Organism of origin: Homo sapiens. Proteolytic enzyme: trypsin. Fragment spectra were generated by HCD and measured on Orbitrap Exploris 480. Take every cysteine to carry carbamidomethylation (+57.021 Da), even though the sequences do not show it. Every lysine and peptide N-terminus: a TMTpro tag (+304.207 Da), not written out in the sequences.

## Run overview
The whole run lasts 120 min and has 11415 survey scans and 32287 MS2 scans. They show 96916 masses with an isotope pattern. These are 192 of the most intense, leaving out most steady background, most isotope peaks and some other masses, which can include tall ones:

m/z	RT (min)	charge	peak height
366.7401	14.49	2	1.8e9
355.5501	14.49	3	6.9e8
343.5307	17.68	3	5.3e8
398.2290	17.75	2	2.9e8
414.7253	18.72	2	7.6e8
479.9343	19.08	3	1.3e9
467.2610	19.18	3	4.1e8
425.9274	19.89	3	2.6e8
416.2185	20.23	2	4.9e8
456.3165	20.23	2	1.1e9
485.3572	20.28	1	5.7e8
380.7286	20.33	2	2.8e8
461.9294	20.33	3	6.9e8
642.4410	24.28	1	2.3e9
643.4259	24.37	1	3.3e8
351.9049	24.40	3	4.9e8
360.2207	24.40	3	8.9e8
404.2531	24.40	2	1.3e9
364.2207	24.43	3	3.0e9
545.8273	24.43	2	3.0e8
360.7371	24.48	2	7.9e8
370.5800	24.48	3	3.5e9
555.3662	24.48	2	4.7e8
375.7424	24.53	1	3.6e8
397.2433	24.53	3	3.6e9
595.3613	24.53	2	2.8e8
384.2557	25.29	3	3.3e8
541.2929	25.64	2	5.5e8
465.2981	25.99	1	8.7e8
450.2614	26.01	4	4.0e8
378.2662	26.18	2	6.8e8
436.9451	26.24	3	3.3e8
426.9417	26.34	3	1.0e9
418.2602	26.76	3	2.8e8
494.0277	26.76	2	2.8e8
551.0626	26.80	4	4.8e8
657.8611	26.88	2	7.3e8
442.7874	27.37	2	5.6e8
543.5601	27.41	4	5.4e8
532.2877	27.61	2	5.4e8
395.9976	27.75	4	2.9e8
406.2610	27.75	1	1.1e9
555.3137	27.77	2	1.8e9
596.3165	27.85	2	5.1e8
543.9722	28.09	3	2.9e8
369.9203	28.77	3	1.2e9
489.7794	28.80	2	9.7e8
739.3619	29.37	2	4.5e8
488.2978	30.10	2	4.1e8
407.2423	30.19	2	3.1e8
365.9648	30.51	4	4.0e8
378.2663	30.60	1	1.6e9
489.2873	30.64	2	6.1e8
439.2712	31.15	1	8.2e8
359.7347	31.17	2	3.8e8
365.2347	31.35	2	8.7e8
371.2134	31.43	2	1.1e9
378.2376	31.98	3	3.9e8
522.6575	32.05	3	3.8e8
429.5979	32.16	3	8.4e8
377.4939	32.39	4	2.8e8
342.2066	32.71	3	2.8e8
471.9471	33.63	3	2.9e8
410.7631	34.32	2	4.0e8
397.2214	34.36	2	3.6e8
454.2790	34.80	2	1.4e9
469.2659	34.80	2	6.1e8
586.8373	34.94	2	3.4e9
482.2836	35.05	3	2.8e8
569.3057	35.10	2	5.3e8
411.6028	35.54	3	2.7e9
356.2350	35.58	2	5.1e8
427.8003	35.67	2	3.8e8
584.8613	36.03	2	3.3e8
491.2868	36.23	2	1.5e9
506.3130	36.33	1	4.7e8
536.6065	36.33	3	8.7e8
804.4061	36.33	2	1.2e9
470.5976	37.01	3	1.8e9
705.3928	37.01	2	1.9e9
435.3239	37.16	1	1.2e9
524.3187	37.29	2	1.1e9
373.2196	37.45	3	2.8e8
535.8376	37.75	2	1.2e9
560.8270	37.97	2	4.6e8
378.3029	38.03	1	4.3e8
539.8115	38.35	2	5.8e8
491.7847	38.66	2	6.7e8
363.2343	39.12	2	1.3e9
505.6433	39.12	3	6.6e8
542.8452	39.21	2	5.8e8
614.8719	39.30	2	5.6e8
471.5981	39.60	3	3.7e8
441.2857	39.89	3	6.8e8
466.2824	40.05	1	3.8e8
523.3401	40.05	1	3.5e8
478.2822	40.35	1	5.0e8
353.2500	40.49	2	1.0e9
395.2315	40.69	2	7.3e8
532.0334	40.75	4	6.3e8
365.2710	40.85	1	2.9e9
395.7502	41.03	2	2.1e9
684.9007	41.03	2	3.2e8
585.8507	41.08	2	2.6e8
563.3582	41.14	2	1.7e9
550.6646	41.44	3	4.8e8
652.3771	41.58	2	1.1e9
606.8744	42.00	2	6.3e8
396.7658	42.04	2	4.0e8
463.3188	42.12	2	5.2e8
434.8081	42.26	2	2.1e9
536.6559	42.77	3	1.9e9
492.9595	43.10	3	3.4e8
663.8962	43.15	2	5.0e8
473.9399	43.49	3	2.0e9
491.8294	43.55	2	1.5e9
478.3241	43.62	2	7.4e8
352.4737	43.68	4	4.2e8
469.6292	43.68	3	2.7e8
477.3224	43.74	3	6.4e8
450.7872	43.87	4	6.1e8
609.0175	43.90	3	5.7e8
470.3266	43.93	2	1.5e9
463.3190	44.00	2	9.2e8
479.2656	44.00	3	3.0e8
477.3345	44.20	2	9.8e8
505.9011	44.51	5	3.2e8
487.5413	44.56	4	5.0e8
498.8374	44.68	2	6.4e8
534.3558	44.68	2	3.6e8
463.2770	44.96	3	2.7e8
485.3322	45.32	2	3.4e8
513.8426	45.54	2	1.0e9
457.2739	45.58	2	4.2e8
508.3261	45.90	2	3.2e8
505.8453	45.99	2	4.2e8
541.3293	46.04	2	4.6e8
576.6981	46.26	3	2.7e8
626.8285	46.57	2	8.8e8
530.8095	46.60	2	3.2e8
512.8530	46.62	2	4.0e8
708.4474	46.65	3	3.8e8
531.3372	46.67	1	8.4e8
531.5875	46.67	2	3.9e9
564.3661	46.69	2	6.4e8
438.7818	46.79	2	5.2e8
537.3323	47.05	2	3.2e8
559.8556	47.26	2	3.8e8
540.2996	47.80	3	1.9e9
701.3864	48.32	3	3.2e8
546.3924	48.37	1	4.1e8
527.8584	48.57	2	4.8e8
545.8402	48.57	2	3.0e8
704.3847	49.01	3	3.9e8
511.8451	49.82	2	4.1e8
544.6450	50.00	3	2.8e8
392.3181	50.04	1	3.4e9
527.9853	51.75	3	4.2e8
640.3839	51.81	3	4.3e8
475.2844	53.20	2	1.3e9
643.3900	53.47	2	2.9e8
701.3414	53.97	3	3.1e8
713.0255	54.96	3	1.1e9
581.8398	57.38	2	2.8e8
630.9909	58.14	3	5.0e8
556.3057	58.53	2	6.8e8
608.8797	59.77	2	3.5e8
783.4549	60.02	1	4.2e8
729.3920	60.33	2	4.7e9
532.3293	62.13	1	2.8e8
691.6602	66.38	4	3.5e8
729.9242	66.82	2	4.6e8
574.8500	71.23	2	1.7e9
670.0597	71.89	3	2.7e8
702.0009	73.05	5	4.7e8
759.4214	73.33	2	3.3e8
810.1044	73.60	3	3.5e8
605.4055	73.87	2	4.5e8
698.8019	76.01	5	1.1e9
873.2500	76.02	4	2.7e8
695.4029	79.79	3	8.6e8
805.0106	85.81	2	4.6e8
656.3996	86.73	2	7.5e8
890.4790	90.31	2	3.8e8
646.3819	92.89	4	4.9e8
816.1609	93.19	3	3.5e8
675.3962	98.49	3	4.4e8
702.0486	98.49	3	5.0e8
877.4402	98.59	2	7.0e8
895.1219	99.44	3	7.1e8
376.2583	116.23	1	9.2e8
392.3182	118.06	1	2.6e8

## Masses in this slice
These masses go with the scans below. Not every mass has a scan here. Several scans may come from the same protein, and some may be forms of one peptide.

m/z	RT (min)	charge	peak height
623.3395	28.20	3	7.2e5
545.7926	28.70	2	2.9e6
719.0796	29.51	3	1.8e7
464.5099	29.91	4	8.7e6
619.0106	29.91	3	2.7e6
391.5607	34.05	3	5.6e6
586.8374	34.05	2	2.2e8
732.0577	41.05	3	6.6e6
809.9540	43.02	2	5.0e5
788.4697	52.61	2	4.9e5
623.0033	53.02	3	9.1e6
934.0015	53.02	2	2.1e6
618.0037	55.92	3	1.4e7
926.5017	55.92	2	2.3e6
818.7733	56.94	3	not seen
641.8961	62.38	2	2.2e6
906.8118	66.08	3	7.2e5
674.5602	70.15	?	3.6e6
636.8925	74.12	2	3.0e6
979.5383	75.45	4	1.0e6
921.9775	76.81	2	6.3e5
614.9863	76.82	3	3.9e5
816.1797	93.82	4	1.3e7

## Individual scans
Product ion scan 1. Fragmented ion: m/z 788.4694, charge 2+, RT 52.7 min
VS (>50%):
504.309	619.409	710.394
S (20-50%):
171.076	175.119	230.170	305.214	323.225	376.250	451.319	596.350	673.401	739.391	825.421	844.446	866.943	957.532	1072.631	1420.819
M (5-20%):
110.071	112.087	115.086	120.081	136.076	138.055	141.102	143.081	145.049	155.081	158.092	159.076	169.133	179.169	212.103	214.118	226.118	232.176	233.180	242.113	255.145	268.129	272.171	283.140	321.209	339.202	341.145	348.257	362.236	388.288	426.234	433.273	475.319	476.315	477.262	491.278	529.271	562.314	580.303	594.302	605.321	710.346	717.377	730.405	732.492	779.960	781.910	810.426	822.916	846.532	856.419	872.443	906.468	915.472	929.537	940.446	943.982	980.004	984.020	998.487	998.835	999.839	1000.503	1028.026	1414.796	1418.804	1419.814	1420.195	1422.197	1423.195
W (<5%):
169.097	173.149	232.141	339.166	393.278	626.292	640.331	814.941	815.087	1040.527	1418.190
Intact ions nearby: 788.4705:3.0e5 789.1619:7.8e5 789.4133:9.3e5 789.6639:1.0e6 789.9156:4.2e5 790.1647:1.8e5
Peak identities: 451.319 = y1 +K, 619.409 = y3 +PA, 732.492 = y4 +I, 846.532 = y5 +N, 1072.631 = y7 +PE, 376.250 = b1 +A, 504.309 = b2 +Q, 730.405 = b4 +PE, 844.446 = b5 +N, 957.532 = b6 +I, 348.257 = a1, 476.315 = a2, 929.537 = a6, 779.960 = prec-NH3++, 341.145 = int. PEN, 305.214 = intact tag
Peptide call: AQPENIPAK - firm, 99%
Protein: Collagen alpha-2(I) chain (COL1A2, P08123)

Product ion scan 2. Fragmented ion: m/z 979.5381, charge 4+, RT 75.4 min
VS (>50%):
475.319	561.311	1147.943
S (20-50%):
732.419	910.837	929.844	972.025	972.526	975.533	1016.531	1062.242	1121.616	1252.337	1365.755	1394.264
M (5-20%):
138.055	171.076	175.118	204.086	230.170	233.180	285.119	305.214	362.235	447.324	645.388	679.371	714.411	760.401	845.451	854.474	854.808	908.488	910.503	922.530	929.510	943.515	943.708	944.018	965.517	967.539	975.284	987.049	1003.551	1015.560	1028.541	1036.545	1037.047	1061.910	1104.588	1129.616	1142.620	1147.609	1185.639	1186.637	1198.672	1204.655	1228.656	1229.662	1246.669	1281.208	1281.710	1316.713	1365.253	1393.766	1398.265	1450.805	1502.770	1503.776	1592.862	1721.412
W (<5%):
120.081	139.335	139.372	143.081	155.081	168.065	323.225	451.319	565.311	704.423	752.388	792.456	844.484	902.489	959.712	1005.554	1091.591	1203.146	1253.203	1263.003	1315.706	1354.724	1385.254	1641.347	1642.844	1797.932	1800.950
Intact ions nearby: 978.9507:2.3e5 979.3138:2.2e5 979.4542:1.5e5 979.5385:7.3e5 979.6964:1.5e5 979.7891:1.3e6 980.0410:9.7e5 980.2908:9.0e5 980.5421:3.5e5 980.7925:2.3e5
Peak identities: 175.118 = y1 +R, 908.488 = y10, 1121.616 = y12 +GR, 561.311 = y12++, 760.401 = y16++, 845.451 = y18++ +GL, 943.515 = y20++ +PV, 972.025 = y21++ +G, 1036.545 = y22++ +E, 1281.208 = y24++ +GK, 854.474 = y24+++, 1365.253 = y26++ +PA, 910.503 = y26+++, 1393.766 = y27++ +G, 929.510 = y27+++, 1061.910 = y31+++, 1147.609 = y34+++ +P(ox)GS, 362.235 = b1 +G, 475.319 = b2 +L, 645.388 = b4 +P(ox)G, 732.419 = b5 +S, 902.489 = b7 +P(ox)G, 1016.531 = b8 +N, 1129.616 = b9 +I, 1186.637 = b10 +G, 1354.724 = b12 +PA, 922.530 = b14++ +GK, 987.049 = b15++ +E, 1015.560 = b16++ +G, 1198.672 = b20++, 1104.588 = y12-NH3, 1502.770 = y16-NH3, 1385.254 = y27-NH3++, 714.411 = b5-H2O, 447.324 = a2, 704.423 = a5, 975.284 = prec-NH3++++, 143.081 = int. P(ox)G-CO, 155.081 = int. GP, 171.076 = int. P(ox)G, 285.119 = int. P(ox)GN, 844.484 = int. PAGKEG, 305.214 = intact tag, 854.808 = y24+++ isotope, 910.837 = y26+++ isotope, 929.844 = y27+++ isotope, 944.018 = y20++ isotope, 972.526 = y21++ isotope, 975.533 = prec-NH3++++ isotope, 1037.047 = y22++ isotope, 1281.710 = y24++ isotope, 1365.755 = y26++ isotope, 1394.264 = y27++ isotope, 1503.776 = y16-NH3 isotope
Peptide call: GLP(ox)GSP(ox)GNIGPAGKEGPVGLP(ox)GIDGRP(ox)GPIGPAGAR - fair, 65%
Protein: Collagen alpha-2(I) chain (COL1A2, P08123), if the peptide is right

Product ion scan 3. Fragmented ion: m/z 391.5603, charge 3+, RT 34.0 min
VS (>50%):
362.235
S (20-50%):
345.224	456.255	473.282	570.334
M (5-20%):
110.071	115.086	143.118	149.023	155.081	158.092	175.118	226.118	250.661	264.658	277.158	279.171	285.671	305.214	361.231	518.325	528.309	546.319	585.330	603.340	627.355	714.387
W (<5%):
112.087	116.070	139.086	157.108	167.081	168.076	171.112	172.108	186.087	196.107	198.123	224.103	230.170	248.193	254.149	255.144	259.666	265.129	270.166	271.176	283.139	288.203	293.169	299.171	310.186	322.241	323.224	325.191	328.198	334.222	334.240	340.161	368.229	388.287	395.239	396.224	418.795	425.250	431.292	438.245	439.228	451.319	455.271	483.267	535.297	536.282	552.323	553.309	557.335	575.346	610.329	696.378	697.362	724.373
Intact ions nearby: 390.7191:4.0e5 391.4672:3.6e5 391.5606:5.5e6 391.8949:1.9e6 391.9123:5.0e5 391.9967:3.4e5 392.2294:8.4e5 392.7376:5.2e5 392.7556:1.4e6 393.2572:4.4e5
Peak identities: 175.118 = y1 +R, 288.203 = y2 +I, 345.224 = y3 +G, 473.282 = y4 +Q, 570.334 = y5 +P, 285.671 = y5++, 627.355 = y6 +G, 714.387 = y7 +S, 362.235 = b1 +G, 546.319 = b3 +PS, 603.340 = b4 +G, 157.108 = y1-H2O, 158.092 = y1-NH3, 271.176 = y2-NH3, 328.198 = y3-NH3, 455.271 = y4-H2O, 456.255 = y4-NH3, 553.309 = y5-NH3, 277.158 = y5-NH3++, 610.329 = y6-NH3, 696.378 = y7-H2O, 697.362 = y7-NH3, 528.309 = b3-H2O, 585.330 = b4-H2O, 334.240 = a1, 431.292 = a2, 518.325 = a3, 575.346 = a4, 143.118 = int. GI-CO, 155.081 = int. GP, 171.112 = int. GI, 186.087 = int. QG, 198.123 = int. PQ-CO, 226.118 = int. PQ, 283.139 = int. GPQ, 299.171 = int. QGI, 340.161 = int. GPQG, 396.224 = int. PQGI, 112.087 = R-NH3 immonium, 305.214 = intact tag
Peptide call: GPSGPQGIR - firm, 99%
Protein: Collagen alpha-2(I) chain (COL1A2, P08123)

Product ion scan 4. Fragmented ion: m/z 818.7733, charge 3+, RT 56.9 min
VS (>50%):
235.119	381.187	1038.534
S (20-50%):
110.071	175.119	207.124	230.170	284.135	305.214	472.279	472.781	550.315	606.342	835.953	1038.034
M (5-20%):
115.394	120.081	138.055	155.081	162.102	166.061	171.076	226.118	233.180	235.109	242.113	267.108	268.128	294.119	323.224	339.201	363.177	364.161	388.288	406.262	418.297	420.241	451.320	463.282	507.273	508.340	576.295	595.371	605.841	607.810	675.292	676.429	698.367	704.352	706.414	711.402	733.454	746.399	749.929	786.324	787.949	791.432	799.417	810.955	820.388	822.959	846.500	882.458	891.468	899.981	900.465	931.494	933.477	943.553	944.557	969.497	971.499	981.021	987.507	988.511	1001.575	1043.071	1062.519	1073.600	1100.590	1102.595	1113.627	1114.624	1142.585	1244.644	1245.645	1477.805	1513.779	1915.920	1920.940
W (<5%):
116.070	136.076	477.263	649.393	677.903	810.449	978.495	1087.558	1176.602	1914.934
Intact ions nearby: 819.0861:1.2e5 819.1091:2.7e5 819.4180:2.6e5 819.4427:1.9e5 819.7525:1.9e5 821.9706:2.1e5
Peak identities: 451.320 = y1 +K, 508.340 = y2 +G, 676.429 = y4 +PA, 733.454 = y5 +G, 846.500 = y6 +P(ox), 943.553 = y7 +P, 472.279 = y7++, 1113.627 = y9 +P(ox)G, 605.841 = y10++ +P, 406.262 = b1 +T, 463.282 = b2 +G, 746.399 = b5 +P(ox)P(ox)G, 987.507 = b8 +PSG, 1100.590 = b9 +I, 1244.644 = b11 +SG, 969.497 = b8-H2O, 305.214 = intact tag, 472.781 = y7++ isotope
Peptide call: TGP(ox)P(ox)GPSGISGPP(ox)GPP(ox)GPAGK - tentative, 40%
Protein: Collagen alpha-2(I) chain (COL1A2, P08123), if the peptide is right

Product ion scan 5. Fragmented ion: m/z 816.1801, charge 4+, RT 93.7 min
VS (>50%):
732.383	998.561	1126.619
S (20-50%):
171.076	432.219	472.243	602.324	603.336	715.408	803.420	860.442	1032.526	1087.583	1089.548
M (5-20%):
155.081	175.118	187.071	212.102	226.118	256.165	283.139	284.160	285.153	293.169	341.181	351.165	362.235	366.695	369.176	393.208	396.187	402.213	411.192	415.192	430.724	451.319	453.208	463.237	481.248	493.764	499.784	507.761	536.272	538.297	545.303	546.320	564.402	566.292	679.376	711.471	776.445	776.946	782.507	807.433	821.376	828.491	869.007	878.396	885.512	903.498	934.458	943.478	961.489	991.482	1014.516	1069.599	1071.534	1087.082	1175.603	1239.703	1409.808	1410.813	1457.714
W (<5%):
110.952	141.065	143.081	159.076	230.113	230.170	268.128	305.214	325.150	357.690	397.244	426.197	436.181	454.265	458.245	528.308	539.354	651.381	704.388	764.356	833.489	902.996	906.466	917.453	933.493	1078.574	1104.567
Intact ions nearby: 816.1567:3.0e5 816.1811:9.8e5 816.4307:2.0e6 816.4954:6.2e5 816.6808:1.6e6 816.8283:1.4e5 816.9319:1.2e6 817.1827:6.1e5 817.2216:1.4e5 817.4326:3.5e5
Peak identities: 175.118 = y1 +R, 432.219 = y4 +P(ox)GS, 545.303 = y5 +L, 602.324 = y6 +G, 715.408 = y7 +L, 828.491 = y8 +I, 885.512 = y9 +G, 998.561 = y10 +P(ox), 499.784 = y10++, 1069.599 = y11 +A, 1126.619 = y12 +G, 1239.703 = y13 +L, 1409.808 = y15 +GL, 902.996 = y19++, 1087.082 = y23++, 362.235 = b1 +G, 546.320 = b3 +PS, 603.336 = b4 +G, 732.383 = b5 +E, 803.420 = b6 +A, 860.442 = b7 +G, 961.489 = b8 +T, 1032.526 = b9 +A, 1089.548 = b10 +G, 1457.714 = b14, 415.192 = y4-NH3, 1078.574 = y23-NH3++, 528.308 = b3-H2O, 943.478 = b8-H2O, 1014.516 = b9-H2O, 1071.534 = b10-H2O, 704.388 = a5, 933.493 = a8, 141.065 = int. GT-H2O, 143.081 = int. P(ox)G-CO, 155.081 = int. GP, 159.076 = int. GT, 171.076 = int. P(ox)G, 187.071 = int. GE, 212.102 = int. AGT-H2O, 226.118 = int. PQ, 230.113 = int. AGT, 268.128 = int. GPP(ox), 283.139 = int. GPQ, 284.160 = int. P(ox)GI, 325.150 = int. GPP(ox)G, 341.181 = int. GLP(ox)G, 369.176 = int. PP(ox)GT, 396.187 = int. P(ox)GPQ, 397.244 = int. P(ox)GIL, 453.208 = int. P(ox)GPQG, 454.265 = int. P(ox)GILG, 566.292 = int. P(ox)GPQGL, 305.214 = intact tag, 903.498 = y19++ isotope, 1087.583 = y23++ isotope, 1410.813 = y15 isotope
Peptide call: GPSGEAGTAGPP(ox)GTP(ox)GPQGLLGAP(ox)GILGLP(ox)GSR - fair, 65%
Protein: Collagen alpha-2(I) chain (COL1A2, P08123), if the peptide is right

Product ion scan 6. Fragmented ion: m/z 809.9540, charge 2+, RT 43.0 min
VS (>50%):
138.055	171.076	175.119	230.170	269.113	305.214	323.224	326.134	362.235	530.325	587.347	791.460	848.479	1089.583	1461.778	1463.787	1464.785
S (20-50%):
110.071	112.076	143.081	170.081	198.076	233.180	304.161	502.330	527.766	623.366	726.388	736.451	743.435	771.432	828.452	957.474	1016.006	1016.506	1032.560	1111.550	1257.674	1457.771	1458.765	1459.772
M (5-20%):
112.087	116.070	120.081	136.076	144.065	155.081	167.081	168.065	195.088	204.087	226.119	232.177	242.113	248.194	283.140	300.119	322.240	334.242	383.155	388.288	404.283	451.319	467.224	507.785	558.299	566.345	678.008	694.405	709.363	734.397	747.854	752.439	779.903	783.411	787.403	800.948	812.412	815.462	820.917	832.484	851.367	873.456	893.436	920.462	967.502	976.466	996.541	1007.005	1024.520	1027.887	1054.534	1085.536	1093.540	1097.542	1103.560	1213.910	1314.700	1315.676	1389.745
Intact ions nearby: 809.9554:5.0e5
Peak identities: 566.345 = y2 +KD, 623.366 = y3 +G, 694.405 = y4 +A, 791.460 = y5 +P, 848.479 = y6 +G, 1032.560 = y8 +PS, 1089.583 = y9 +G, 1257.674 = y11 +PA, 362.235 = b1 +G, 530.325 = b3 +PA, 587.347 = b4 +G, 771.432 = b6 +PS, 828.452 = b7 +G, 996.541 = b9 +PA, 743.435 = b11++ +GK, 507.785 = y8-H2O++, 334.242 = a1, 502.330 = a3, 800.948 = prec-H2O++, 226.119 = int. PAG, 242.113 = int. GPS, 283.140 = int. GPAG, 467.224 = int. PAGPSG, 305.214 = intact tag
Peptide call: GPAGPSGPAGKD - firm, 99%
Protein: Collagen alpha-2(I) chain (COL1A2, P08123)

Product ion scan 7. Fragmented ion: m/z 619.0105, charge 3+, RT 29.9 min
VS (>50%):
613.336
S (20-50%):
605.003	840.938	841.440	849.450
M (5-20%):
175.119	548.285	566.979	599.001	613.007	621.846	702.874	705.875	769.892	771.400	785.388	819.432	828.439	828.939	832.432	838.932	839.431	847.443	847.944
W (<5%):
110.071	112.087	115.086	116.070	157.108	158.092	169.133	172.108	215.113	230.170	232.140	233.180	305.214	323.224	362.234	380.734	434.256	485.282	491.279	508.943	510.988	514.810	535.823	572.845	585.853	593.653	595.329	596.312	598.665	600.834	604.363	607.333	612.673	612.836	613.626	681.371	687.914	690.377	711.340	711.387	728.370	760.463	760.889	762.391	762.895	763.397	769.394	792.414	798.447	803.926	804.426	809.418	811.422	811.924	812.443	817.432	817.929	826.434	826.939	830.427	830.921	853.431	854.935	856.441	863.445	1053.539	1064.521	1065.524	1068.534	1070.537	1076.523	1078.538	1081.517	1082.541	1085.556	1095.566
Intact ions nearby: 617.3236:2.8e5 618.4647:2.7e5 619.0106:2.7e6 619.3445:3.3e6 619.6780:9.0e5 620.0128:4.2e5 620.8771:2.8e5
Peak identities: 175.119 = y1 +R, 232.140 = y2 +G, 485.282 = y5 +GPV, 613.336 = y6 +Q, 728.370 = y7 +D, 785.388 = y8 +G, 1095.566 = y11 +GPR, 548.285 = y11++, 711.387 = y14++ +GLR, 434.256 = b1 +E, 491.279 = b2 +G, 604.363 = b3 +L, 760.463 = b4 +R, 380.734 = b4++, 535.823 = b7++ +GPR, 621.846 = b9++ +GD, 812.443 = b13++, 157.108 = y1-H2O, 158.092 = y1-NH3, 215.113 = y2-NH3, 596.312 = y6-NH3, 711.340 = y7-NH3, 1078.538 = y11-NH3, 702.874 = y14-NH3++, 612.836 = b9-H2O++, 705.875 = b11-NH3++, 803.926 = b13-NH3++, 613.007 = prec-H2O+++, 112.087 = R-NH3 immonium, 305.214 = intact tag, 804.426 = b13-NH3++ isotope
Peptide call: EGLRGPRGDQGPVGR - firm, 99%
Protein: Collagen alpha-2(I) chain (COL1A2, P08123)

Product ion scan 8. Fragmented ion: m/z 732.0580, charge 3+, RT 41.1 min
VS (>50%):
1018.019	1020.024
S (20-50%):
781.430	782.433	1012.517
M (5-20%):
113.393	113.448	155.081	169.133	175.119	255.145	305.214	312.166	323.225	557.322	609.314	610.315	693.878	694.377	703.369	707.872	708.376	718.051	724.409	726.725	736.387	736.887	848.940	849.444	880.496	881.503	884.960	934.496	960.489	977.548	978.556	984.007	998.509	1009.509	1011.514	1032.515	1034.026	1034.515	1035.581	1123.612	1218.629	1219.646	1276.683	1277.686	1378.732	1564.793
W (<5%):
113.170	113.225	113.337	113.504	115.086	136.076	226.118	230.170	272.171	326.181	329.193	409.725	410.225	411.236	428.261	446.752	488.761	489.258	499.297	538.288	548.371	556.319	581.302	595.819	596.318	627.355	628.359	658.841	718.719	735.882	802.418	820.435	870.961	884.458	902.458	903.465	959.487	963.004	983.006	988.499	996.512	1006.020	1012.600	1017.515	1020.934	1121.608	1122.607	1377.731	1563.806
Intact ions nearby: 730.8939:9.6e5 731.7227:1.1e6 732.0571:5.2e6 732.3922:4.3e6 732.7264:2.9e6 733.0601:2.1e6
Peak identities: 175.119 = y1 +R, 272.171 = y2 +P, 329.193 = y3 +G, 428.261 = y4 +V, 499.297 = y5 +A, 556.319 = y6 +G, 627.355 = y7 +A, 724.409 = y8 +P, 781.430 = y9 +G, 880.496 = y10 +V, 977.548 = y11 +P, 1121.608 = y13 +SG, 409.725 = b5++, 488.761 = b7++ +TG, 609.314 = b10++ +PSG, 735.882 = b13++ +PVG, 255.145 = y2-NH3, 312.166 = y3-NH3, 411.236 = y4-NH3, 902.458 = b6-NH3, 959.487 = b7-NH3, 305.214 = intact tag, 410.225 = b5++ isotope, 489.258 = b7++ isotope, 1122.607 = y13 isotope
Peptide call: GNRGETGPSGPVGPAGAVGPR - firm, 99%
Protein: Collagen alpha-2(I) chain (COL1A2, P08123)

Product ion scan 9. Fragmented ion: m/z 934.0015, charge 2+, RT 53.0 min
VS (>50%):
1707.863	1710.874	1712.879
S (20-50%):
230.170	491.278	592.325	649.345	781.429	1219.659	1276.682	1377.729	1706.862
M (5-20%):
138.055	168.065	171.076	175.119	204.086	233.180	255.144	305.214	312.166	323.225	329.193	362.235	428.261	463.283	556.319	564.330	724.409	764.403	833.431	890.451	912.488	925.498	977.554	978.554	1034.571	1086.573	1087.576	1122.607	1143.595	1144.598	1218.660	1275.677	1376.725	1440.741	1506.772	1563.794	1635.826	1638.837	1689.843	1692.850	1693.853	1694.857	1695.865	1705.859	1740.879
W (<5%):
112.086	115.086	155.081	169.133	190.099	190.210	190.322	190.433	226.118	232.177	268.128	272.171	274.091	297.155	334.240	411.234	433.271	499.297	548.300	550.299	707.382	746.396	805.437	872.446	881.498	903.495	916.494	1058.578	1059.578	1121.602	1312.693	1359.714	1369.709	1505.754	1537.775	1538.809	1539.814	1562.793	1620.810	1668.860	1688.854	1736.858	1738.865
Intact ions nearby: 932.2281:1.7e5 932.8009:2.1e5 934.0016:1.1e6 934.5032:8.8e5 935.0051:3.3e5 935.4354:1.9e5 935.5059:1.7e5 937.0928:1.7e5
Relative to scan 8, this peptide measures about 327.16 Da lighter. Shared peaks include that scan's y3, y4, y5, y6, y8, y9, y11 and y13.
Peak identities: 175.119 = y1 +R, 272.171 = y2 +P, 329.193 = y3 +G, 428.261 = y4 +V, 499.297 = y5 +A, 556.319 = y6 +G, 724.409 = y8 +PA, 781.429 = y9 +G, 977.554 = y11 +PV, 1034.571 = y12 +G, 1121.602 = y13 +S, 1218.660 = y14 +P, 1275.677 = y15 +G, 1376.725 = y16 +T, 362.235 = b1 +G, 491.278 = b2 +E, 592.325 = b3 +T, 649.345 = b4 +G, 746.396 = b5 +P, 833.431 = b6 +S, 890.451 = b7 +G, 1086.573 = b9 +PV, 1143.595 = b10 +G, 1538.809 = b15, 255.144 = y2-NH3, 312.166 = y3-NH3, 411.234 = y4-NH3, 707.382 = y8-NH3, 764.403 = y9-NH3, 872.446 = b7-H2O, 334.240 = a1, 463.283 = a2, 564.330 = a3, 805.437 = a6, 1058.578 = a9, 226.118 = int. GPA, 297.155 = int. PAGA, 112.086 = R-NH3 immonium, 305.214 = intact tag, 978.554 = y11 isotope, 1059.578 = a9 isotope, 1087.576 = b9 isotope, 1122.607 = y13 isotope, 1144.598 = b10 isotope, 1539.814 = b15 isotope
Peptide call: GETGPSGPVGPAGAVGPR - firm, 99%
Protein: Collagen alpha-2(I) chain (COL1A2, P08123)

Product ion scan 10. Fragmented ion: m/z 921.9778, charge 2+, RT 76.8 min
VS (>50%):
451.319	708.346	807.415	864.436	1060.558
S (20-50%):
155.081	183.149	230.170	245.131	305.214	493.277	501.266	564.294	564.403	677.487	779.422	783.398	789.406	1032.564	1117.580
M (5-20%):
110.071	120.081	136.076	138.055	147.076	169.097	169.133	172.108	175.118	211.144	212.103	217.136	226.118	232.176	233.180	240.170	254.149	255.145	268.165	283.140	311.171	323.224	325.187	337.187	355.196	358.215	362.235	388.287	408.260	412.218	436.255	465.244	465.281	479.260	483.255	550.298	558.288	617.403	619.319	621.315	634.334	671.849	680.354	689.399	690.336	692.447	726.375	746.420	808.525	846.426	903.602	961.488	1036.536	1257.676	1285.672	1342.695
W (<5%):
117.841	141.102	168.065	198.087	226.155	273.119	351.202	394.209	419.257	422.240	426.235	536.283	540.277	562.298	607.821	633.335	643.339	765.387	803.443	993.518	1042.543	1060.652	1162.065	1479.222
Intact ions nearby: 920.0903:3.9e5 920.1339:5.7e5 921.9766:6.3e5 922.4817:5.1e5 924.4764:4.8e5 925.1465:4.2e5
Peak identities: 147.076 = y2 +AG, 501.266 = y6, 558.288 = y7 +G, 726.375 = y9 +PA, 783.398 = y10 +G, 1036.536 = y13 +GPV, 362.235 = b1 +G, 564.294 = b3 +SD, 621.315 = b4 +G, 708.346 = b5 +S, 807.415 = b6 +V, 864.436 = b7 +G, 961.488 = b8 +P, 1060.558 = b9 +V, 1117.580 = b10 +G, 1285.672 = b12 +PA, 1342.695 = b13 +G, 273.119 = y4-H2O, 483.255 = y6-H2O, 540.277 = y7-H2O, 765.387 = y10-H2O, 690.336 = b5-H2O, 789.406 = b6-H2O, 846.426 = b7-H2O, 1042.543 = b9-H2O, 680.354 = a5, 779.422 = a6, 1032.564 = a9, 1257.676 = a12, 141.102 = int. PA-CO, 155.081 = int. GP, 169.097 = int. PA, 183.149 = int. PI-CO, 211.144 = int. PI, 226.118 = int. GPA, 254.149 = int. VGP, 268.165 = int. GPI, 283.140 = int. GPAG, 311.171 = int. GPVG, 325.187 = int. VGPA, 351.202 = int. PVGP, 355.196 = int. PIGS, 422.240 = int. PVGPA, 426.235 = int. PIGSA, 436.255 = int. PAGPI, 479.260 = int. PVGPAG, 493.277 = int. PAGPIG, 305.214 = intact tag
Peptide call: GSDGSVGPVGPAGPIGSAG - firm, 99%
Protein: Collagen alpha-2(I) chain (COL1A2, P08123)

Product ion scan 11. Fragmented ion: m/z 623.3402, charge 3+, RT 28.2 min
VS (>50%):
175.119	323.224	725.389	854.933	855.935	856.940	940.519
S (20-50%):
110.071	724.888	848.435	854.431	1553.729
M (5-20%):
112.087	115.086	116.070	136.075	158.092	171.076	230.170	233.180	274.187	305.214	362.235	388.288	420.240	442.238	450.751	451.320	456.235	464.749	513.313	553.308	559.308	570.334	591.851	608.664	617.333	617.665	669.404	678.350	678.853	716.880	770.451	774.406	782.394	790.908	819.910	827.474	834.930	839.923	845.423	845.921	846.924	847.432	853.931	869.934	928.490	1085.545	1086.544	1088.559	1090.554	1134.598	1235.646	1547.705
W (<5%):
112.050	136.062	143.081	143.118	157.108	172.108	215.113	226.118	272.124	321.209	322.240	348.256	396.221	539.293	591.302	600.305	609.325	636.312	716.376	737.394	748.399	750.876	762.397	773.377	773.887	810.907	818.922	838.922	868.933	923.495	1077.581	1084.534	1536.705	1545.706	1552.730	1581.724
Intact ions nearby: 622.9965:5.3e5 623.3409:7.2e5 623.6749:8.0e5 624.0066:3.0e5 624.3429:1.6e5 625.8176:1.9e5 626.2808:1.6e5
Peak identities: 175.119 = y1 +R, 513.313 = y5, 570.334 = y6 +G, 669.404 = y7 +V, 770.451 = y8 +T, 827.474 = y9 +G, 940.519 = y10 +P(ox), 1077.581 = y11 +H, 539.293 = y11++, 1134.598 = y12 +G, 1235.646 = y13 +T, 724.888 = y15++ +GR, 420.240 = b1 +D, 396.221 = b5++, 928.490 = b6 +H, 464.749 = b6++, 600.305 = b9++ +P(ox)GT, 678.350 = b11++ +VG, 762.397 = b13++ +PA, 790.908 = b14++ +G, 157.108 = y1-H2O, 158.092 = y1-NH3, 553.308 = y6-NH3, 923.495 = y10-NH3, 609.325 = y13-H2O++, 716.376 = y15-NH3++, 774.406 = b5-NH3, 456.235 = b6-NH3++, 591.302 = b9-H2O++, 782.394 = b14-NH3++, 617.333 = prec-H2O+++, 617.665 = prec-NH3+++, 226.118 = int. GPA, 272.124 = int. P(ox)GT, 110.071 = H immonium, 112.087 = R-NH3 immonium, 305.214 = intact tag, 678.853 = b11++ isotope, 716.880 = y15-NH3++ isotope, 725.389 = y15++ isotope
Peptide call: DGRTGHP(ox)GTVGPAGIR - good, 90%
Protein: Collagen alpha-2(I) chain (COL1A2, P08123)

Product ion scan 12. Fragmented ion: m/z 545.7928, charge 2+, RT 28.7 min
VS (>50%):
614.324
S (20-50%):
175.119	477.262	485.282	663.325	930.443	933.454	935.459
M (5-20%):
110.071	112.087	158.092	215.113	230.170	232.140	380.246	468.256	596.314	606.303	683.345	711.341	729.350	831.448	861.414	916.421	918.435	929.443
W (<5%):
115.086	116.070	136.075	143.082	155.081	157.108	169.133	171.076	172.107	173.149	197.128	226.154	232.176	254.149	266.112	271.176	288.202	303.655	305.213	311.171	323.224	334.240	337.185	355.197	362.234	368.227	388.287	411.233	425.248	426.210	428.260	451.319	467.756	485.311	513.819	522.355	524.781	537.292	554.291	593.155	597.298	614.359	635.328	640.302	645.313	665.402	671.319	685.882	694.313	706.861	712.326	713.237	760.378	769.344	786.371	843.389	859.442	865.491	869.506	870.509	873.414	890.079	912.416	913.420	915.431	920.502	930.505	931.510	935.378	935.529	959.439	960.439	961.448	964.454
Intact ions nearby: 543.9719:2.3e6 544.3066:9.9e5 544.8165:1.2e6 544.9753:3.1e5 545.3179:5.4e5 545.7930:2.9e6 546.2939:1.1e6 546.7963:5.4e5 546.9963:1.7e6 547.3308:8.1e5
Compared with scan 7, the neutral mass is about 764.44 Da lighter. The peaks in common include that scan's y1, y2 and y5.
Peak identities: 175.119 = y1 +R, 232.140 = y2 +G, 428.260 = y4 +PV, 485.282 = y5 +G, 614.324 = y6 +Q(deam), 729.350 = y7 +D, 362.234 = b1 +G, 477.262 = b2 +D, 606.303 = b3 +Q(deam), 663.325 = b4 +G, 760.378 = b5 +P, 859.442 = b6 +V, 157.108 = y1-H2O, 158.092 = y1-NH3, 215.113 = y2-NH3, 411.233 = y4-NH3, 468.256 = y5-NH3, 597.298 = y6-NH3, 711.341 = y7-H2O, 712.326 = y7-NH3, 645.313 = b4-H2O, 334.240 = a1, 635.328 = a4, 831.448 = a6, 155.081 = int. GP, 169.133 = int. PV-CO, 197.128 = int. PV, 254.149 = int. GPV, 311.171 = int. GPVG, 112.087 = R-NH3 immonium, 305.213 = intact tag
Peptide call: GDQ(deam)GPVGR - firm, 99%
Protein: Collagen alpha-2(I) chain (COL1A2, P08123)

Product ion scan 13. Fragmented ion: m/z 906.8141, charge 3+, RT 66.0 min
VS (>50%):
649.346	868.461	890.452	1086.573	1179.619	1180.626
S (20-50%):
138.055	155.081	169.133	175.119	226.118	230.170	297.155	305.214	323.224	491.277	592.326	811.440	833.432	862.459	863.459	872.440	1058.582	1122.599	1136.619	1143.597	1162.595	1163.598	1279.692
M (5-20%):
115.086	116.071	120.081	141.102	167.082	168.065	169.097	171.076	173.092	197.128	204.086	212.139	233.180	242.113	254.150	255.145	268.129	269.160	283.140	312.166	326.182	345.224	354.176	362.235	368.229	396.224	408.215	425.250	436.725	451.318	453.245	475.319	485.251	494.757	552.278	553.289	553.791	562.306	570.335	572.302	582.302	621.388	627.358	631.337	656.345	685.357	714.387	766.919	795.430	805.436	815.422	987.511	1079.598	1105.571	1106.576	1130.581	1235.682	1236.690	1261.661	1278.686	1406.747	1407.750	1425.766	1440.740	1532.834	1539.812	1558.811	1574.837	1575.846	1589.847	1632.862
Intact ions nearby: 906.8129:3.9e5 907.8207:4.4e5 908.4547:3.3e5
Peak identities: 175.119 = y1 +R, 345.224 = y3 +GI, 570.335 = y5 +PQ, 627.358 = y6 +G, 714.387 = y7 +S, 811.440 = y8 +P, 868.461 = y9 +G, 362.235 = b1 +G, 491.277 = b2 +E, 592.326 = b3 +T, 649.346 = b4 +G, 833.432 = b6 +PS, 890.452 = b7 +G, 987.511 = b8 +P, 1086.573 = b9 +V, 1143.597 = b10 +G, 631.337 = b4-H2O, 815.422 = b6-H2O, 872.440 = b7-H2O, 805.436 = a6, 862.459 = a7, 1058.582 = a9, 226.118 = int. GPA, 242.113 = int. GPS, 254.150 = int. GPV, 283.140 = int. GPQ, 297.155 = int. PAGA, 396.224 = int. PQGI, 453.245 = int. PAGAVG, 305.214 = intact tag, 863.459 = a7 isotope
Peptide call: GETGPSGPVGPAGAVGPRGPSGPQGIR as its M+2 isotope - good, 85%
Protein: Collagen alpha-2(I) chain (COL1A2, P08123)

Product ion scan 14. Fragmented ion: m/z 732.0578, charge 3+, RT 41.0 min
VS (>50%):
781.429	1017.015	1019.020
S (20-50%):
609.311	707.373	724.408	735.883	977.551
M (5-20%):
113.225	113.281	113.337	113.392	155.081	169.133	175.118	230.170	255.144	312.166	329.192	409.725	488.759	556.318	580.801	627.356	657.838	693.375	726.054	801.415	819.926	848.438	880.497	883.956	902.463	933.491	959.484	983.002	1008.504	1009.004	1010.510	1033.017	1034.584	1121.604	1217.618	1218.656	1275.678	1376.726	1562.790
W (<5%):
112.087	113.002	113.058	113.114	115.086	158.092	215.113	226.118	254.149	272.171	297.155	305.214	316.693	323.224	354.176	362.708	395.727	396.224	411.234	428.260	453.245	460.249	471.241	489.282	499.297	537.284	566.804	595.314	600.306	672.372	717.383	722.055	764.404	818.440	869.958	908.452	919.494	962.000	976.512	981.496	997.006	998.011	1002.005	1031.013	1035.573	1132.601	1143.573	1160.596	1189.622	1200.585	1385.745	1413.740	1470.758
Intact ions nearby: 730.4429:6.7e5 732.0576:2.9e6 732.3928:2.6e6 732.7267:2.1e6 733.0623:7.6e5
The same precursor as scan 8 and at about the same time. Recurring here: that scan's y5, y6, y7, y8, y9, y10, y11 and y13.
Peak identities: 175.118 = y1 +R, 272.171 = y2 +P, 329.192 = y3 +G, 428.260 = y4 +V, 499.297 = y5 +A, 556.318 = y6 +G, 627.356 = y7 +A, 724.408 = y8 +P, 362.708 = y8++, 781.429 = y9 +G, 880.497 = y10 +V, 977.551 = y11 +P, 489.282 = y11++, 1121.604 = y13 +SG, 1218.656 = y14 +P, 1275.678 = y15 +G, 1376.726 = y16 +T, 1562.790 = y18 +GE, 316.693 = b3++ +GNR, 818.440 = b5 +GE, 409.725 = b5++, 919.494 = b6 +T, 460.249 = b6++, 976.512 = b7 +G, 488.759 = b7++, 537.284 = b8++ +P, 1160.596 = b9 +S, 580.801 = b9++, 1217.618 = b10 +G, 609.311 = b10++, 657.838 = b11++ +P, 1413.740 = b12 +V, 707.373 = b12++, 1470.758 = b13 +G, 735.883 = b13++, 819.926 = b15++ +PA, 848.438 = b16++ +G, 883.956 = b17++ +A, 933.491 = b18++ +V, 962.000 = b19++ +G, 158.092 = y1-NH3, 255.144 = y2-NH3, 312.166 = y3-NH3, 411.234 = y4-NH3, 764.404 = y9-NH3, 908.452 = y20-NH3++, 672.372 = b4-NH3, 801.415 = b5-NH3, 902.463 = b6-NH3, 959.484 = b7-NH3, 1143.573 = b9-NH3, 1200.585 = b10-NH3, 600.306 = b10-H2O++, 1002.005 = b20-NH3++, 1132.601 = a9, 1189.622 = a10, 1385.745 = a12, 726.054 = prec-H2O+++, 155.081 = int. GP, 226.118 = int. GPA, 254.149 = int. GPV, 297.155 = int. PAGA, 396.224 = int. PAGAV, 453.245 = int. PAGAVG, 112.087 = R-NH3 immonium, 305.214 = intact tag
Peptide call: GNRGETGPSGPVGPAGAVGPR - firm, 99%
Protein: Collagen alpha-2(I) chain (COL1A2, P08123)

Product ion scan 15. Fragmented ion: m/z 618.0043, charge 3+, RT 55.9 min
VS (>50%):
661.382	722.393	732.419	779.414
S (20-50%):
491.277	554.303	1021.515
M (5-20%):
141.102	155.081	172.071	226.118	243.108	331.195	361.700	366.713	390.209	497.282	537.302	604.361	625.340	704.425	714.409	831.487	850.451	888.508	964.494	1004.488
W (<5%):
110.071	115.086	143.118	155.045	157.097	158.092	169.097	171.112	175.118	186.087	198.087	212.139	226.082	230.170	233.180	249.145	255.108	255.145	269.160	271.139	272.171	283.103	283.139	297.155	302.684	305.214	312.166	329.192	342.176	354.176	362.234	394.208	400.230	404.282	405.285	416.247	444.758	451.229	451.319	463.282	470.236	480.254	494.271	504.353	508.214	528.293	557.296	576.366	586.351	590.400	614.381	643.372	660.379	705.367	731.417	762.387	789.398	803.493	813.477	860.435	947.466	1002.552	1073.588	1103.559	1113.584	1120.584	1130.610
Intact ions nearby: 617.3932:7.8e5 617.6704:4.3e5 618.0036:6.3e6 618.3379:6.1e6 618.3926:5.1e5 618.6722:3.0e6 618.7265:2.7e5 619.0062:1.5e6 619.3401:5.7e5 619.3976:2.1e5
Peak identities: 175.118 = y1 +R, 272.171 = y2 +P, 329.192 = y3 +G, 400.230 = y4 +A, 497.282 = y5 +P, 249.145 = y5++, 554.303 = y6 +G, 625.340 = y7 +A, 722.393 = y8 +P, 361.700 = y8++, 779.414 = y9 +G, 390.209 = y9++, 850.451 = y10 +A, 964.494 = y11 +N, 1021.515 = y12 +G, 1120.584 = y13 +V, 362.234 = b1 +G, 491.277 = b2 +E, 604.361 = b3 +I, 661.382 = b4 +G, 732.419 = b5 +A, 831.487 = b6 +V, 888.508 = b7 +G, 1002.552 = b8 +N, 1073.588 = b9 +A, 1130.610 = b10 +G, 158.092 = y1-NH3, 255.145 = y2-NH3, 312.166 = y3-NH3, 480.254 = y5-NH3, 705.367 = y8-NH3, 762.387 = y9-NH3, 947.466 = y11-NH3, 1004.488 = y12-NH3, 1103.559 = y13-NH3, 586.351 = b3-H2O, 643.372 = b4-H2O, 714.409 = b5-H2O, 813.477 = b6-H2O, 1113.584 = b10-NH3, 463.282 = a2, 576.366 = a3, 704.425 = a5, 803.493 = a6, 141.102 = int. PA-CO, 143.118 = int. IG-CO, 155.081 = int. GP, 157.097 = int. VG, 169.097 = int. PA, 171.112 = int. IG, 172.071 = int. GN, 186.087 = int. NA, 226.118 = int. AGP, 243.108 = int. GNA, 271.139 = int. VGN, 283.139 = int. GPAG, 297.155 = int. AGPA, 342.176 = int. AVGN, 394.208 = int. PAGPA, 451.229 = int. PAGPAG, 305.214 = intact tag
Peptide call: GEIGAVGNAGPAGPAGPR - firm, 99%
Protein: Collagen alpha-2(I) chain (COL1A2, P08123)

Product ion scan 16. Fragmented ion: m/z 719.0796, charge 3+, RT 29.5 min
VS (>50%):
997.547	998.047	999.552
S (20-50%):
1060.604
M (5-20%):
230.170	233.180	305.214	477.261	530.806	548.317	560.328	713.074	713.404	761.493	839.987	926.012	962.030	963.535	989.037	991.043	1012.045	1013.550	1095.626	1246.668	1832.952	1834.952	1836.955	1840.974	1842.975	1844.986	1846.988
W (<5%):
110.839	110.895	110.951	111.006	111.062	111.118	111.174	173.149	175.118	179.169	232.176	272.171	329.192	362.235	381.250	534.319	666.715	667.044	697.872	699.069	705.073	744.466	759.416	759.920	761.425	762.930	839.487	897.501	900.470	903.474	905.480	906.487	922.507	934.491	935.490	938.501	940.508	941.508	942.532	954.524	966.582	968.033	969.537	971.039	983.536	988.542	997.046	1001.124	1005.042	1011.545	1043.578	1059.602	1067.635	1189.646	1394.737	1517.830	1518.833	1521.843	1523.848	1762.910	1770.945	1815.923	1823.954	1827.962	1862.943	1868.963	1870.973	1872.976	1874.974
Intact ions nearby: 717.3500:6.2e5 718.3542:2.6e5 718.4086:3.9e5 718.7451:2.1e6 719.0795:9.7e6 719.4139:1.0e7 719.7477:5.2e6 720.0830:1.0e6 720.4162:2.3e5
Peak identities: 175.118 = y1 +R, 272.171 = y2 +P, 329.192 = y3 +G, 761.493 = y4 +K, 381.250 = y4++, 1060.604 = y7 +P(ox)GE, 530.806 = y7++, 1189.646 = y8 +E, 1246.668 = y9 +G, 839.987 = y10++ +K, 560.328 = y10+++, 897.501 = y11++ +D, 362.235 = b1 +G, 477.261 = b2 +D, 966.582 = b4 +KG, 1095.626 = b5 +E, 548.317 = b5++, 1394.737 = b8 +P(ox)GE, 697.872 = b8++, 942.532 = b10++ +KG, 744.466 = y4-NH3, 1043.578 = y7-NH3, 1067.635 = a5, 713.074 = prec-H2O+++, 713.404 = prec-NH3+++, 305.214 = intact tag
Peptide call: GDKGEP(ox)GEKGPR - tentative, 60%
Protein: Collagen alpha-2(I) chain (COL1A2, P08123), if the peptide is right

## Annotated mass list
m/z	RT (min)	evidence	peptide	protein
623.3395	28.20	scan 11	DGRTGHP(ox)GTVGPAGIR	COL1A2
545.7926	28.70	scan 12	GDQ(deam)GPVGR	COL1A2
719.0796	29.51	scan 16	GDKGEP(ox)GEKGPR (uncertain)	COL1A2, if the peptide is right
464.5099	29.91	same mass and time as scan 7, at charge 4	EGLRGPRGDQGPVGR	COL1A2
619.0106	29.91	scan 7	EGLRGPRGDQGPVGR	COL1A2
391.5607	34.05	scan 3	GPSGPQGIR	COL1A2
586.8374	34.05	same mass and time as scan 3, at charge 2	GPSGPQGIR	COL1A2
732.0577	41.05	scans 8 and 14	GNRGETGPSGPVGPAGAVGPR	COL1A2
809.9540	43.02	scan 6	GPAGPSGPAGKD	COL1A2
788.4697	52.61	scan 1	AQPENIPAK	COL1A2
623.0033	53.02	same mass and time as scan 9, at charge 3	GETGPSGPVGPAGAVGPR	COL1A2
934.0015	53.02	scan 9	GETGPSGPVGPAGAVGPR	COL1A2
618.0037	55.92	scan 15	GEIGAVGNAGPAGPAGPR	COL1A2
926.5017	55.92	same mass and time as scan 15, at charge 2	GEIGAVGNAGPAGPAGPR	COL1A2
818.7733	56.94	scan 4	TGP(ox)P(ox)GPSGISGPP(ox)GPP(ox)GPAGK (only a guess)	COL1A2, if the peptide is right
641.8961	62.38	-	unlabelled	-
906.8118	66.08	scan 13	GETGPSGPVGPAGAVGPRGPSGPQGIR as its M+2 isotope	COL1A2
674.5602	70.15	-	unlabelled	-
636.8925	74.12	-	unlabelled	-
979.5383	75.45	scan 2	GLP(ox)GSP(ox)GNIGPAGKEGPVGLP(ox)GIDGRP(ox)GPIGPAGAR (uncertain)	COL1A2, if the peptide is right
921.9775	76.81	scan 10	GSDGSVGPVGPAGPIGSAG	COL1A2
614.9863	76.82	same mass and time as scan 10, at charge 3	GSDGSVGPVGPAGPIGSAG	COL1A2
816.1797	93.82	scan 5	GPSGEAGTAGPP(ox)GTP(ox)GPQGLLGAP(ox)GILGLP(ox)GSR (uncertain)	COL1A2, if the peptide is right

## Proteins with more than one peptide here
- Scans 1, 3, 6, 7, 8, 9, 10, 11, 12, 13, 14 and 15: 11 peptides of Collagen alpha-2(I) chain (COL1A2, P08123). These scans cover residues 235-253, 265-282, 816-830, 976-1005, 1054-1080 and 1206-1214 of its 1366 residues. Scans 2, 4, 5 and 16 may belong here too.